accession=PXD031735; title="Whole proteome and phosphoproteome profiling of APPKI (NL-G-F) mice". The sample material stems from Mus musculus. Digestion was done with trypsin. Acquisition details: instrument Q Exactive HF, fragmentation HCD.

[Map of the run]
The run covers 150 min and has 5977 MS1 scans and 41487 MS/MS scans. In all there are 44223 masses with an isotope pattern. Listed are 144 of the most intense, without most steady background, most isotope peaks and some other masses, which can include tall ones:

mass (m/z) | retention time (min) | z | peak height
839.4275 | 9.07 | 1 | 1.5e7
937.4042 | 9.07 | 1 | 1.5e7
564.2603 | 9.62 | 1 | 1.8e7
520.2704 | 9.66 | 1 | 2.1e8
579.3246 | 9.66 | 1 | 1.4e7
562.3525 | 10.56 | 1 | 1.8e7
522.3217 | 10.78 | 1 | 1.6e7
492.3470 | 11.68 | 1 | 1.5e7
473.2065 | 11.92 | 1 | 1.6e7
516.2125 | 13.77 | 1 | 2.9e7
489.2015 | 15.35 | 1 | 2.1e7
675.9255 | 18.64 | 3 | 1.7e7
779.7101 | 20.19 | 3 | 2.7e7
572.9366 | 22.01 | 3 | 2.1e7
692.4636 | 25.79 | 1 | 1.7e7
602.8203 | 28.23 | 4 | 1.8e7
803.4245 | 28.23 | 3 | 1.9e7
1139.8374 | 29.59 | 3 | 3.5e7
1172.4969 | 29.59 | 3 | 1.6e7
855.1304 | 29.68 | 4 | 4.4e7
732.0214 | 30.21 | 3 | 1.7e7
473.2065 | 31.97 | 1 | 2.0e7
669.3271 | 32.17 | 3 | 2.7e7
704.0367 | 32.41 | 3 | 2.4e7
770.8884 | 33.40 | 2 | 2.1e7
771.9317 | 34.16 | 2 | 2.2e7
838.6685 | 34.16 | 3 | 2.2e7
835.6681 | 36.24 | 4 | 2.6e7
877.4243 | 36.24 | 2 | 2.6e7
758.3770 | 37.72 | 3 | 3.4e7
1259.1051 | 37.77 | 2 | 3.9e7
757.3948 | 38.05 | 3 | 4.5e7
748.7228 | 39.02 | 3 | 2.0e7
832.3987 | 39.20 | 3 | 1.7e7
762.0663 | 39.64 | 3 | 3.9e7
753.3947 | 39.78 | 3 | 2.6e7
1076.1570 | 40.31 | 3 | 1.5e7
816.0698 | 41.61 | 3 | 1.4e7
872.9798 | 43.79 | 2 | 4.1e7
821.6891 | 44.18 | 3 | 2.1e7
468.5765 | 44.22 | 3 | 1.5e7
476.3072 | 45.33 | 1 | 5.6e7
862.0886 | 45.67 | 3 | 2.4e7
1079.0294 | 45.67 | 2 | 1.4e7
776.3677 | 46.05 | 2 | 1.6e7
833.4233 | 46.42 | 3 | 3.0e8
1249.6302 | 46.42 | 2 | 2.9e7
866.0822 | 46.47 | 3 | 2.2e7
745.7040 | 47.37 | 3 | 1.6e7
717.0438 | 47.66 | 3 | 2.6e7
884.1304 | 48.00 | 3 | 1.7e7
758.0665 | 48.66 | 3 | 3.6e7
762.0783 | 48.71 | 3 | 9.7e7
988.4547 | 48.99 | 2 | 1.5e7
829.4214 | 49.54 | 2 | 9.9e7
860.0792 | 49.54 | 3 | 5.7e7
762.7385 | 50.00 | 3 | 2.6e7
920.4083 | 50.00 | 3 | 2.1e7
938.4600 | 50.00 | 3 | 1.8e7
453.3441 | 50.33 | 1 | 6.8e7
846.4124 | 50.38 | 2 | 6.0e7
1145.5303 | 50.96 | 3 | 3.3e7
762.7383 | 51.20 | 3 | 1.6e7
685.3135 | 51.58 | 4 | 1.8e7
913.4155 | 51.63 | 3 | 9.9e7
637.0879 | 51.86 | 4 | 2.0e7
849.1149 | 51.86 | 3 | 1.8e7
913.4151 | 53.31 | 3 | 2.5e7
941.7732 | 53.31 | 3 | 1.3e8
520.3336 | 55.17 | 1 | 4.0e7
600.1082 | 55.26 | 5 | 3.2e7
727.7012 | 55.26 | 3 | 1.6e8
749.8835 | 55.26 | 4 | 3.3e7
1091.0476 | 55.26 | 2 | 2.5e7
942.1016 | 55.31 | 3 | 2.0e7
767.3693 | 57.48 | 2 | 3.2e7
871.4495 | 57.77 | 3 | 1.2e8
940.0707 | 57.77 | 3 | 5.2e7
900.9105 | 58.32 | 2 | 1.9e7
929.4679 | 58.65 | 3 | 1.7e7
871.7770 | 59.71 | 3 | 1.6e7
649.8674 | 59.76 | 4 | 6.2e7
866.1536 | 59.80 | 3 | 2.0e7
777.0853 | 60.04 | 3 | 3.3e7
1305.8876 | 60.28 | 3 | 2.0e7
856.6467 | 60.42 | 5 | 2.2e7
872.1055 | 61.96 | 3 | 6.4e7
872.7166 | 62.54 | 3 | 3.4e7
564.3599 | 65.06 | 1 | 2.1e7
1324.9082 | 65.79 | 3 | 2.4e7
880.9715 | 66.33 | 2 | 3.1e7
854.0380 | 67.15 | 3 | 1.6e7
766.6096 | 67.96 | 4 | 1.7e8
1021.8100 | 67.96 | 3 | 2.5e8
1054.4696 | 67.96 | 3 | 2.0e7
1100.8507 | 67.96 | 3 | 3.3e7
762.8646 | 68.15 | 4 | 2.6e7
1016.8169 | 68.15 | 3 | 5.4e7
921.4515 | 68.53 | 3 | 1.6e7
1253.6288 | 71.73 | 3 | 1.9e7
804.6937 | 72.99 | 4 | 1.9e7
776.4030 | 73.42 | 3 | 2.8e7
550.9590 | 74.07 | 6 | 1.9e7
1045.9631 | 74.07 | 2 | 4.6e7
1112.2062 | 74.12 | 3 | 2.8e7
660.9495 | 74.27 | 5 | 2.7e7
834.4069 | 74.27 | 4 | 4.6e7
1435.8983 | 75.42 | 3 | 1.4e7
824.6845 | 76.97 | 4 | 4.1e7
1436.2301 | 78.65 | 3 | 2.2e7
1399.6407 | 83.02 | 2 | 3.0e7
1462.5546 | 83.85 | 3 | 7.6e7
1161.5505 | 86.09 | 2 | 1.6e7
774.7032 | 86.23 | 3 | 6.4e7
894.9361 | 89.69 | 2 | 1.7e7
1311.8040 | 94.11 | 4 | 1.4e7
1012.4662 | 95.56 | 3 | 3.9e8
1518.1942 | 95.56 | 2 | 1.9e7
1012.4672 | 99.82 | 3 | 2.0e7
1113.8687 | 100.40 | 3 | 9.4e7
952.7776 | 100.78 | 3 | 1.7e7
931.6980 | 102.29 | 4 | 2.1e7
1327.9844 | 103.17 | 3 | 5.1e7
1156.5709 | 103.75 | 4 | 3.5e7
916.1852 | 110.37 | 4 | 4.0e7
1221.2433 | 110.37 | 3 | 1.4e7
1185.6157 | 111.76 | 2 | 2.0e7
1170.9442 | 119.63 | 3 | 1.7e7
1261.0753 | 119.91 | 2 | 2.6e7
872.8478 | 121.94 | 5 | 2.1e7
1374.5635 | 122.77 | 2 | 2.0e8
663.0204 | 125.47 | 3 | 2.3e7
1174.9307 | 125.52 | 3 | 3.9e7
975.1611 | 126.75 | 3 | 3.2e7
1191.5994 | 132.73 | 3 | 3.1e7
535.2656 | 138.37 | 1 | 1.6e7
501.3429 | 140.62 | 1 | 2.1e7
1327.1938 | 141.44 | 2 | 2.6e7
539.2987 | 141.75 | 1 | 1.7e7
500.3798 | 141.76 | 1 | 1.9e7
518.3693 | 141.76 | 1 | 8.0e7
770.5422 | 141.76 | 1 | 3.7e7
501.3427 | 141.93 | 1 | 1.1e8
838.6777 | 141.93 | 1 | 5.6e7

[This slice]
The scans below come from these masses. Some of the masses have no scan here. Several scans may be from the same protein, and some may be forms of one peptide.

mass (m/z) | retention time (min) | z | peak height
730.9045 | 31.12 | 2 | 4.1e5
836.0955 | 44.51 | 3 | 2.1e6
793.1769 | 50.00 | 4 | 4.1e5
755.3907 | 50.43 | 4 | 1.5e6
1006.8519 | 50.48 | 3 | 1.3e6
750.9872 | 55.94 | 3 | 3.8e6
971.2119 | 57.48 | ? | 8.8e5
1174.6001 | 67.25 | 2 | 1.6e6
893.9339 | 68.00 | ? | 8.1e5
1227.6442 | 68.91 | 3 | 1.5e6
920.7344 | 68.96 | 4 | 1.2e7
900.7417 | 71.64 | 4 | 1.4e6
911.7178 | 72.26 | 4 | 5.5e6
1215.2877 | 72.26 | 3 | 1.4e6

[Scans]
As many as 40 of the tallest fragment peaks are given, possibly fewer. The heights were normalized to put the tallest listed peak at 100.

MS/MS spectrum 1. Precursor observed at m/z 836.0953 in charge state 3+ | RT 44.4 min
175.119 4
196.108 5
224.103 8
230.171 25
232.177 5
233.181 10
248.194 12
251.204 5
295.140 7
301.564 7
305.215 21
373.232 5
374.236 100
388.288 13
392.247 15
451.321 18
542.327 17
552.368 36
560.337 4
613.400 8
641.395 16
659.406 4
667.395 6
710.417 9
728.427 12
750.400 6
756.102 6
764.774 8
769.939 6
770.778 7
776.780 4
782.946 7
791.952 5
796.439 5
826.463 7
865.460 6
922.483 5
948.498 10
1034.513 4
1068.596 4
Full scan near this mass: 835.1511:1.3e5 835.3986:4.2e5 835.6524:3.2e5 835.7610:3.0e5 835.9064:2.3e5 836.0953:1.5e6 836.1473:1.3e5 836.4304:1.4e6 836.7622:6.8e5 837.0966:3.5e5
Peak annotations: 305.215 [cleaved tag]; 392.247 [b1]; 451.321 [y1]; 542.327 [b3-H2O]; 552.368 [y2]; 560.337 [b3]; 641.395 [b4-H2O]; 659.406 [b4]; 667.395 [y3]; 728.427 [b5-H3PO4]; 791.952 [y9-H3PO4(2+)]; 796.439 [y4]; 865.460 [y5-H3PO4]
Sequence: [TMTpro]-SPAVS[Phospho]PSK[TMTpro]TS[Phospho]EDTK[TMTpro], weak; else [TMTpro]-S[Phospho]PAVSPSK[TMTpro]TS[Phospho]EDTK[TMTpro], very weak; else [TMTpro]-SPAVS[Phospho]PS[Phospho]K[TMTpro]TSEDTK[TMTpro], very weak; else [TMTpro]-SPAVS[Phospho]PSK[TMTpro]T[Phospho]SEDTK[TMTpro], very weak
These differ only in where the modification sits.
From: Beta-adducin (Add2, Q9QYB8)

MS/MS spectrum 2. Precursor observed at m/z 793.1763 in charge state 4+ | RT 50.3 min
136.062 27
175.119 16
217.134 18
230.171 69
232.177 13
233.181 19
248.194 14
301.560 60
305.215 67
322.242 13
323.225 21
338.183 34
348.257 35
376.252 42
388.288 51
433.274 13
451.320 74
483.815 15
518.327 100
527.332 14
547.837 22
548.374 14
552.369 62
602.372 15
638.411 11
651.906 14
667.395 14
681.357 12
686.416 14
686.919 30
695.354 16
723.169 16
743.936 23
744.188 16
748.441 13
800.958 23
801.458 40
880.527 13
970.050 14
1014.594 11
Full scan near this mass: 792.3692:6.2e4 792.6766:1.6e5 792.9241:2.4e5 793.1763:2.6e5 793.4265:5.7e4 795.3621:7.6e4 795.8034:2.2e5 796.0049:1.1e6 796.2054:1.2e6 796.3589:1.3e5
Peak annotations: 305.215 [cleaved tag]; 348.257 [a1]; 376.252 [b1]; 433.274 [b2]; 451.320 [y1]; 483.815 [b4(2+)]; 518.327 [b5-H3PO4(2+)]; 552.369 [y2]; 602.372 [b7-H3PO4(2+)]; 651.906 [b8-H3PO4(2+)]; 667.395 [y3]; 800.958 [y9(2+)]; 801.458 [y9(2+)+i]
Sequence: [TMTpro]-AGTK[TMTpro]S[Phospho]PAVS[Phospho]PSK[TMTpro]TSEDTK[TMTpro] as its M+2 isotope, moderate; else [TMTpro]-AGTK[TMTpro]S[Phospho]PAVSPSK[TMTpro]TS[Phospho]EDTK[TMTpro] as its M+2 isotope, very weak
These differ only in where the modification sits.
From: Beta-adducin (Add2, Q9QYB8)

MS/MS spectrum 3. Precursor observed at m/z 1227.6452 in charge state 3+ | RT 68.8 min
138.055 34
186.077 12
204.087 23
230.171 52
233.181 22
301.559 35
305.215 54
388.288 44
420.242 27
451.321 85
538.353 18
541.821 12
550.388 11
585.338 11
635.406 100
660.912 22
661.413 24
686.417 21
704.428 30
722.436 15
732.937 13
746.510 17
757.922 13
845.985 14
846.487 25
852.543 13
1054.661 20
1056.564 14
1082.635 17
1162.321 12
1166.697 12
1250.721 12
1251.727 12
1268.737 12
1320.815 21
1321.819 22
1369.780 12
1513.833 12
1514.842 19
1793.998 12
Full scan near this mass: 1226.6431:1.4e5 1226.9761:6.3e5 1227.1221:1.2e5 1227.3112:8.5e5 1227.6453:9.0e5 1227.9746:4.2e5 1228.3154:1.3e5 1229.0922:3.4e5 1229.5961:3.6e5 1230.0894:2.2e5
Peak annotations: 305.215 [cleaved tag]; 420.242 [b1]; 451.321 [y1]; 538.353 [y2]; 541.821 [b4(2+)]; 585.338 [b5(2+)]; 635.406 [y3]; 660.912 [y7-H3PO4(2+)]; 661.413 [y7-H3PO4(2+)+i]; 704.428 [y4-H2O]; 722.436 [y4]; 732.937 [y9-H3PO4(2+)]; 845.985 [y11-H3PO4(2+)]; 846.487 [y11-H3PO4(2+)+i]; 852.543 [b2]; 1082.635 [b4]; 1250.721 [b6-H2O]; 1251.727 [b6-H2O+i]; 1268.737 [b6]; 1320.815 [y7-H3PO4]; 1321.819 [y7-H3PO4+i]; 1369.780 [b7]; 1513.833 [b9]; 1514.842 [b9+i]
Sequence: [TMTpro]-DK[TMTpro]TESVTSGPLS[Phospho]PEGSPS[Phospho]K[TMTpro]SPSK[TMTpro] as its M+2 isotope, weak; else [TMTpro]-DK[TMTpro]TESVTSGPLS[Phospho]PEGSPSK[TMTpro]S[Phospho]PSK[TMTpro] as its M+2 isotope, very weak
These differ only in where the modification sits.
From: Beta-adducin (Add2, Q9QYB8)

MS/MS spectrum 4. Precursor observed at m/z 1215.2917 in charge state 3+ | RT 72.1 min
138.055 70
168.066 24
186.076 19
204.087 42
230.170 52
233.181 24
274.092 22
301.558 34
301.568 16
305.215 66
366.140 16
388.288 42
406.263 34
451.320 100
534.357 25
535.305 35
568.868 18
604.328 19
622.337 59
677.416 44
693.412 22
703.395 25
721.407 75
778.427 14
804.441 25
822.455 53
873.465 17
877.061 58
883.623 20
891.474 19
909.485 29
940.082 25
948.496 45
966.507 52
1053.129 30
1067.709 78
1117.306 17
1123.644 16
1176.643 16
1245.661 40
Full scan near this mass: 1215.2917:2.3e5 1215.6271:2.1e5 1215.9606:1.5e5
Peak annotations: 305.215 [cleaved tag]; 406.263 [b1]; 451.320 [y1]; 534.357 [y4(2+)]; 535.305 [b2]; 568.868 [y5-H3PO4(2+)]; 604.328 [b3-H2O]; 622.337 [b3]; 693.412 [a4]; 703.395 [b4-H2O]; 721.407 [b4]; 804.441 [b5-H2O]; 822.455 [b5]; 877.061 [y8-H3PO4(2+)]; 883.623 [y2]; 891.474 [b6-H2O]; 909.485 [b6]; 948.496 [b7-H2O]; 966.507 [b7]; 1067.709 [y4]; 1176.643 [b9]; 1245.661 [b10-H3PO4]
Sequence: [TMTpro]-TESVTSGPLS[Phospho]PEGS[Phospho]PSK[TMTpro]S[Phospho]PSK[TMTpro]K[TMTpro], strong
From: Beta-adducin (Add2, Q9QYB8)

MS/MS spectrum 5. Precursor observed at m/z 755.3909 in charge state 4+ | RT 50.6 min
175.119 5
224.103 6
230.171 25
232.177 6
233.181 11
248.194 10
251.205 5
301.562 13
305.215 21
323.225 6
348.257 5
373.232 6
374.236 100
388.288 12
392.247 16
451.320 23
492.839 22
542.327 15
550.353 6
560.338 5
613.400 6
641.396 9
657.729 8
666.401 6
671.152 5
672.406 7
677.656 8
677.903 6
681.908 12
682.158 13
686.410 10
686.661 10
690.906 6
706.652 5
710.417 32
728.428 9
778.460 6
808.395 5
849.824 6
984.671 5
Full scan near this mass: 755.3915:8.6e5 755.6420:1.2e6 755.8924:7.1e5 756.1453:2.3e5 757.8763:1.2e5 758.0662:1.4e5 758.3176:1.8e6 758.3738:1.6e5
Peak annotations: 305.215 [cleaved tag]; 451.320 [y1]; 492.839 [y3(2+)]; 542.327 [b3-H3PO4]; 550.353 [y4(2+)]; 641.396 [b4-H3PO4]; 808.395 [b5-H3PO4]; 984.671 [y3]
Sequence: [TMTpro]-S[Phospho]PAVS[Phospho]PS[Phospho]K[TMTpro]TSEDTK[TMTpro]K[TMTpro], very weak; else [TMTpro]-S[Phospho]PAVSPS[Phospho]K[TMTpro]TS[Phospho]EDTK[TMTpro]K[TMTpro], very weak; else [TMTpro]-S[Phospho]PAVS[Phospho]PSK[TMTpro]TS[Phospho]EDTK[TMTpro]K[TMTpro], very weak; else [TMTpro]-S[Phospho]PAVSPS[Phospho]K[TMTpro]T[Phospho]SEDTK[TMTpro]K[TMTpro], very weak
These differ only in where the modification sits.
From: Beta-adducin (Add2, Q9QYB8), if the peptide is right

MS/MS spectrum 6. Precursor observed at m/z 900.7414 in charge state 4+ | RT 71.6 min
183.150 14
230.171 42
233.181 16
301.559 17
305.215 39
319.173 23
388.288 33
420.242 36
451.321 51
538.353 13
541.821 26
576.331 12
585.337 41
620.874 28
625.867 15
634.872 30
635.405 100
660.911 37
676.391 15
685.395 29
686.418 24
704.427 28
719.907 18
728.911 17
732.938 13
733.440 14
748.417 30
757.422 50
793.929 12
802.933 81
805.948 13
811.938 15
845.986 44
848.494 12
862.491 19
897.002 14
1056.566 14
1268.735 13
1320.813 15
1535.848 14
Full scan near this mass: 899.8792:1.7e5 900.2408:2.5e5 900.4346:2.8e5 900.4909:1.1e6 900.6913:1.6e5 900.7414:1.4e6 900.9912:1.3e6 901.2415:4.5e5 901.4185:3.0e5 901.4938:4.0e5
Peak annotations: 305.215 [cleaved tag]; 420.242 [b1]; 451.321 [y1]; 538.353 [y2]; 541.821 [b4(2+)]; 576.331 [b5-H2O(2+)]; 585.337 [b5(2+)]; 625.867 [b6-H2O(2+)]; 634.872 [b6(2+)]; 635.405 [y3]; 660.911 [y7-H3PO4(2+)]; 676.391 [b7-H2O(2+)]; 685.395 [b7(2+)]; 704.427 [y4-H3PO4]; 719.907 [b8-H2O(2+)]; 728.911 [b8(2+)]; 732.938 [y9-H3PO4(2+)]; 733.440 [y9-H3PO4(2+)+i]; 748.417 [b9-H2O(2+)]; 757.422 [b9(2+)]; 805.948 [b10(2+)]; 845.986 [y11-H3PO4(2+)]; 862.491 [b11(2+)]; 897.002 [b12-H2O(2+)]; 1268.735 [b6]; 1320.813 [y7-H3PO4]
Sequence: [TMTpro]-DK[TMTpro]TESVTSGPLSPEGSPSK[TMTpro]S[Phospho]PSK[TMTpro] as its M+1 isotope, strong; else [TMTpro]-DK[TMTpro]TESVTSGPLSPEGSPS[Phospho]K[TMTpro]SPSK[TMTpro] as its M+1 isotope, very weak
These differ only in where the modification sits.
From: Beta-adducin (Add2, Q9QYB8)

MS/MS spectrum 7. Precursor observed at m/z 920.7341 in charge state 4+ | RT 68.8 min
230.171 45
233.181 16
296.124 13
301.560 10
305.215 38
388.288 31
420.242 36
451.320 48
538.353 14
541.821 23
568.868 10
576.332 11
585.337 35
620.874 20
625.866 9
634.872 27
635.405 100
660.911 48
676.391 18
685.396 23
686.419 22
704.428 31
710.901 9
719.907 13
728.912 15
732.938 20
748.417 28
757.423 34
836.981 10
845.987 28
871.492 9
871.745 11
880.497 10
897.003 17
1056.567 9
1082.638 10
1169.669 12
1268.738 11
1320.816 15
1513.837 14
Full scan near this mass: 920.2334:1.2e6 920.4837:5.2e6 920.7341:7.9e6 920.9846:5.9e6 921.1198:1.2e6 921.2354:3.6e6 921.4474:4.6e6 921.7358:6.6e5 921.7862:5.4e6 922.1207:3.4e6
Peak annotations: 305.215 [cleaved tag]; 420.242 [b1]; 451.320 [y1]; 538.353 [y2]; 541.821 [b4(2+)]; 568.868 [y5-H3PO4(2+)]; 576.332 [b5-H2O(2+)]; 585.337 [b5(2+)]; 625.866 [b6-H2O(2+)]; 634.872 [b6(2+)]; 635.405 [y3]; 660.911 [y7-H3PO4(2+)]; 676.391 [b7-H2O(2+)]; 685.396 [b7(2+)]; 704.428 [y4-H3PO4]; 719.907 [b8-H2O(2+)]; 728.912 [b8(2+)]; 732.938 [y9-H3PO4(2+)]; 748.417 [b9-H2O(2+)]; 757.423 [b9(2+)]; 845.987 [y11-H3PO4(2+)]; 897.003 [b12-H3PO4(2+)]; 1082.638 [b4]; 1169.669 [b5]; 1268.738 [b6]; 1320.816 [y7-H3PO4]; 1513.837 [b9]
Sequence: [TMTpro]-DK[TMTpro]TESVTSGPLS[Phospho]PEGSPSK[TMTpro]S[Phospho]PSK[TMTpro] as its M+1 isotope, strong
From: Beta-adducin (Add2, Q9QYB8)

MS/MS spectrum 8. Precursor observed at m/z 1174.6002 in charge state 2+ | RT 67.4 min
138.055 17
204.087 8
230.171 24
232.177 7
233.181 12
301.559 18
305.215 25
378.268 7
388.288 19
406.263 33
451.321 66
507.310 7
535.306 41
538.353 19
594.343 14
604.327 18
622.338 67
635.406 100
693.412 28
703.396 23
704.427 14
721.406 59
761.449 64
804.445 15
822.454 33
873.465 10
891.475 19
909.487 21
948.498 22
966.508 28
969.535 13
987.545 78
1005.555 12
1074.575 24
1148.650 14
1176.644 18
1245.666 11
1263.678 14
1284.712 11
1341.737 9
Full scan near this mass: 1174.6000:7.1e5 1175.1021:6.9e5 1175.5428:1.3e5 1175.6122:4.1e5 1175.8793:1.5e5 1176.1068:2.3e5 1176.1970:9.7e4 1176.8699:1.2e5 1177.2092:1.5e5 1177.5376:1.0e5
Relative to scan 4, the neutral mass is about 1295.67 Da lighter. Shared peaks include that scan's b2, b3, b4, b5, b6, b7, b9 and y1.
Peak annotations: 305.215 [cleaved tag]; 378.268 [a1]; 406.263 [b1]; 451.321 [y1]; 507.310 [a2]; 535.306 [b2]; 538.353 [y2]; 594.343 [a3]; 604.327 [b3-H2O]; 622.338 [b3]; 635.406 [y3]; 693.412 [a4]; 703.396 [b4-H2O]; 704.427 [y4-H3PO4]; 721.406 [b4]; 761.449 [y5-H3PO4]; 804.445 [b5-H2O]; 822.454 [b5]; 891.475 [b6-H2O]; 909.487 [b6]; 948.498 [b7-H2O]; 966.508 [b7]; 987.545 [y7-H3PO4]; 1074.575 [y8-H3PO4]; 1148.650 [a9]; 1176.644 [b9]; 1245.666 [b10-H2O]; 1263.678 [b10]; 1284.712 [y10-H3PO4]; 1341.737 [y11-H3PO4]
Sequence: [TMTpro]-TESVTSGPLSPEGS[Phospho]PSK[TMTpro], very strong
From: Beta-adducin (Add2, Q9QYB8)

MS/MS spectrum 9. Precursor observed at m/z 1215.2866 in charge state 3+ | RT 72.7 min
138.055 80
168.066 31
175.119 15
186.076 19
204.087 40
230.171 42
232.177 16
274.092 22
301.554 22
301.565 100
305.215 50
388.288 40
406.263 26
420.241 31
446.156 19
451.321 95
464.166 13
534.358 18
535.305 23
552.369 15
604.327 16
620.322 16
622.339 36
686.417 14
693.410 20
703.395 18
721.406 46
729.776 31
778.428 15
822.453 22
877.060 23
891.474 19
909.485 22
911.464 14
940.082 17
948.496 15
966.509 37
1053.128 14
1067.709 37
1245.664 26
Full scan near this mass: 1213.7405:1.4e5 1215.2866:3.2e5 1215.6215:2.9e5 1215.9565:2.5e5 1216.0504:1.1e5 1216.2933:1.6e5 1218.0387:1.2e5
Same precursor as scan 4. The peaks in common include scan 4's b3, b4, b5, b6, b7, y1, y4 and y4(2+).
Peak annotations: 305.215 [cleaved tag]; 406.263 [b1]; 451.321 [y1]; 534.358 [y4(2+)]; 535.305 [b2]; 604.327 [b3-H2O]; 622.339 [b3]; 693.410 [a4]; 703.395 [b4-H2O]; 721.406 [b4]; 822.453 [b5]; 877.060 [y8-H3PO4(2+)]; 891.474 [b6-H2O]; 909.485 [b6]; 948.496 [b7-H2O]; 966.509 [b7]; 1067.709 [y4]; 1245.664 [b10-H3PO4]
Sequence: [TMTpro]-TESVTSGPLS[Phospho]PEGS[Phospho]PSK[TMTpro]S[Phospho]PSK[TMTpro]K[TMTpro], strong; else [TMTpro]-TESVTSGPLS[Phospho]PEGS[Phospho]PS[Phospho]K[TMTpro]SPSK[TMTpro]K[TMTpro], very weak
These differ only in where the modification sits.
From: Beta-adducin (Add2, Q9QYB8)

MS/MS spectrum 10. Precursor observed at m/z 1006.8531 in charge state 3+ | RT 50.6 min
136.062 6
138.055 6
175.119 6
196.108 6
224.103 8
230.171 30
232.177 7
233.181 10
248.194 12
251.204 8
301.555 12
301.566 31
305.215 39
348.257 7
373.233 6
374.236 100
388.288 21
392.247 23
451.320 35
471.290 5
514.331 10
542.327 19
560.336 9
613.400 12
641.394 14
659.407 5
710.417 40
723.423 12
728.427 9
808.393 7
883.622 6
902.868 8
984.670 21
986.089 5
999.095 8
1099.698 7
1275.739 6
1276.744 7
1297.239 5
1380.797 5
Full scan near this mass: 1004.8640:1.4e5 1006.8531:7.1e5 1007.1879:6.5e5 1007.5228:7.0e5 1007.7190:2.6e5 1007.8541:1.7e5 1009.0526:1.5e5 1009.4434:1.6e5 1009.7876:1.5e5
Peak annotations: 305.215 [cleaved tag]; 451.320 [y1]; 471.290 [b2-H3PO4]; 542.327 [b3-H3PO4]; 641.394 [b4-H3PO4]; 728.427 [b5-H3PO4]; 808.393 [b5-H2O]; 883.622 [y2]; 984.670 [y3]; 1099.698 [y4]
Sequence: [TMTpro]-S[Phospho]PAVSPS[Phospho]K[TMTpro]TS[Phospho]EDTK[TMTpro]K[TMTpro], very weak; else [TMTpro]-S[Phospho]PAVSPS[Phospho]K[TMTpro]T[Phospho]SEDTK[TMTpro]K[TMTpro], very weak; else [TMTpro]-S[Phospho]PAVSPSK[TMTpro]T[Phospho]S[Phospho]EDTK[TMTpro]K[TMTpro], very weak; else [TMTpro]-SPAVS[Phospho]PS[Phospho]K[TMTpro]TS[Phospho]EDTK[TMTpro]K[TMTpro], very weak
These differ only in where the modification sits.
From: Beta-adducin (Add2, Q9QYB8), if the peptide is right

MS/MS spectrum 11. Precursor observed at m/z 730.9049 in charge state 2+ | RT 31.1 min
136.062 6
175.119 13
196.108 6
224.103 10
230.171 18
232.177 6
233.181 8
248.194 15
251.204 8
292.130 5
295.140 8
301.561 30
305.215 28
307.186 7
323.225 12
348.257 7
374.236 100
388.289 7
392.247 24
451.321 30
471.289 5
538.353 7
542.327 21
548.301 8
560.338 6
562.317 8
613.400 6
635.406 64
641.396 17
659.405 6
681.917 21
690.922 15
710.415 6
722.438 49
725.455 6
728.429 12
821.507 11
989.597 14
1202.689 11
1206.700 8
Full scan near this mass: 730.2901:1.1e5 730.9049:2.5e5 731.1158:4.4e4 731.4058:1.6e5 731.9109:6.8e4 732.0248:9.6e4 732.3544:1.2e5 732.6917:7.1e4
Peak annotations: 305.215 [cleaved tag]; 451.321 [y1]; 471.289 [b2-H3PO4]; 538.353 [y2]; 542.327 [b3-H3PO4]; 635.406 [y3]; 641.396 [b4-H3PO4]; 681.917 [precursor-H3PO4(2+)]; 722.438 [y4]; 728.429 [b5-H3PO4]; 821.507 [y5]; 989.597 [y7]
Sequence: [TMTpro]-S[Phospho]PAVSPSK[TMTpro], very strong
From: Beta-adducin (Add2, Q9QYB8)

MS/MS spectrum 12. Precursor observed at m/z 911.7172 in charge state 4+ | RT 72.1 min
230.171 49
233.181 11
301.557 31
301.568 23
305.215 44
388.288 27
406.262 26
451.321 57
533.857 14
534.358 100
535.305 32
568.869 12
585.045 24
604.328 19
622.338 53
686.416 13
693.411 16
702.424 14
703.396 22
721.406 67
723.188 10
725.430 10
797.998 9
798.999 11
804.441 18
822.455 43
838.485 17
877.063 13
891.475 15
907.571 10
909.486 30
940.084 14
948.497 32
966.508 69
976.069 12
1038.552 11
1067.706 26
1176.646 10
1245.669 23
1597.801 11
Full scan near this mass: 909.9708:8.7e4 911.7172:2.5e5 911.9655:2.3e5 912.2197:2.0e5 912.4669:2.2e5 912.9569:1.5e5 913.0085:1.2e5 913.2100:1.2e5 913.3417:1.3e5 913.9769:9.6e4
The same neutral mass as scan 9, in a different charge state. The peaks in common include scan 9's b3, b4, b5, b6, b7, y1, y4 and y4(2+).
Peak annotations: 305.215 [cleaved tag]; 406.262 [b1]; 451.321 [y1]; 534.358 [y4(2+)]; 535.305 [b2]; 568.869 [y5-H3PO4(2+)]; 604.328 [b3-H2O]; 622.338 [b3]; 693.411 [a4]; 703.396 [b4-H2O]; 721.406 [b4]; 804.441 [b5-H2O]; 822.455 [b5]; 877.063 [y8-H3PO4(2+)]; 891.475 [b6-H2O]; 909.486 [b6]; 948.497 [b7-H2O]; 966.508 [b7]; 1067.706 [y4]; 1176.646 [b9]; 1245.669 [b10-H3PO4]
Sequence: [TMTpro]-TESVTSGPLS[Phospho]PEGS[Phospho]PSK[TMTpro]S[Phospho]PSK[TMTpro]K[TMTpro], strong
From: Beta-adducin (Add2, Q9QYB8)

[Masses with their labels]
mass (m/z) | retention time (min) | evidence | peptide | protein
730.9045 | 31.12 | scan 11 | [TMTpro]-S[Phospho]PAVSPSK[TMTpro] | Add2
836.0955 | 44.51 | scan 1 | [TMTpro]-SPAVS[Phospho]PSK[TMTpro]TS[Phospho]EDTK[TMTpro] (site uncertain) | Add2
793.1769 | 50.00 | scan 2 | [TMTpro]-AGTK[TMTpro]S[Phospho]PAVS[Phospho]PSK[TMTpro]TSEDTK[TMTpro] as its M+2 isotope (site uncertain) | Add2
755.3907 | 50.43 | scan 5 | [TMTpro]-S[Phospho]PAVS[Phospho]PS[Phospho]K[TMTpro]TSEDTK[TMTpro]K[TMTpro] (only a guess) | Add2, if the peptide is right
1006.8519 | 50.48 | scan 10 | [TMTpro]-S[Phospho]PAVSPS[Phospho]K[TMTpro]TS[Phospho]EDTK[TMTpro]K[TMTpro] (only a guess) | Add2, if the peptide is right
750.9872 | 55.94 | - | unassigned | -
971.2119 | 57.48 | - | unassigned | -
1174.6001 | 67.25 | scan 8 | [TMTpro]-TESVTSGPLSPEGS[Phospho]PSK[TMTpro] | Add2
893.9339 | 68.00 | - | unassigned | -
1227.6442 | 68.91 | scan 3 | [TMTpro]-DK[TMTpro]TESVTSGPLS[Phospho]PEGSPS[Phospho]K[TMTpro]SPSK[TMTpro] as its M+2 isotope (site uncertain) | Add2
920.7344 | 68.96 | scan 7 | [TMTpro]-DK[TMTpro]TESVTSGPLS[Phospho]PEGSPSK[TMTpro]S[Phospho]PSK[TMTpro] as its M+1 isotope | Add2
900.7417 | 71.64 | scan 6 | [TMTpro]-DK[TMTpro]TESVTSGPLSPEGSPSK[TMTpro]S[Phospho]PSK[TMTpro] as its M+1 isotope (site uncertain) | Add2
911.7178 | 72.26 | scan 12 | [TMTpro]-TESVTSGPLS[Phospho]PEGS[Phospho]PSK[TMTpro]S[Phospho]PSK[TMTpro]K[TMTpro] | Add2
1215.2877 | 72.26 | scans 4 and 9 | [TMTpro]-TESVTSGPLS[Phospho]PEGS[Phospho]PSK[TMTpro]S[Phospho]PSK[TMTpro]K[TMTpro] | Add2

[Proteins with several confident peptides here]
- Scans 1, 2, 3, 4, 6, 7, 8, 9, 11 and 12: 6 peptides of Beta-adducin (Add2, Q9QYB8). These scans cover residues 610-627 and 681-704 of its 725 residues. Scans 5 and 10 may belong here too.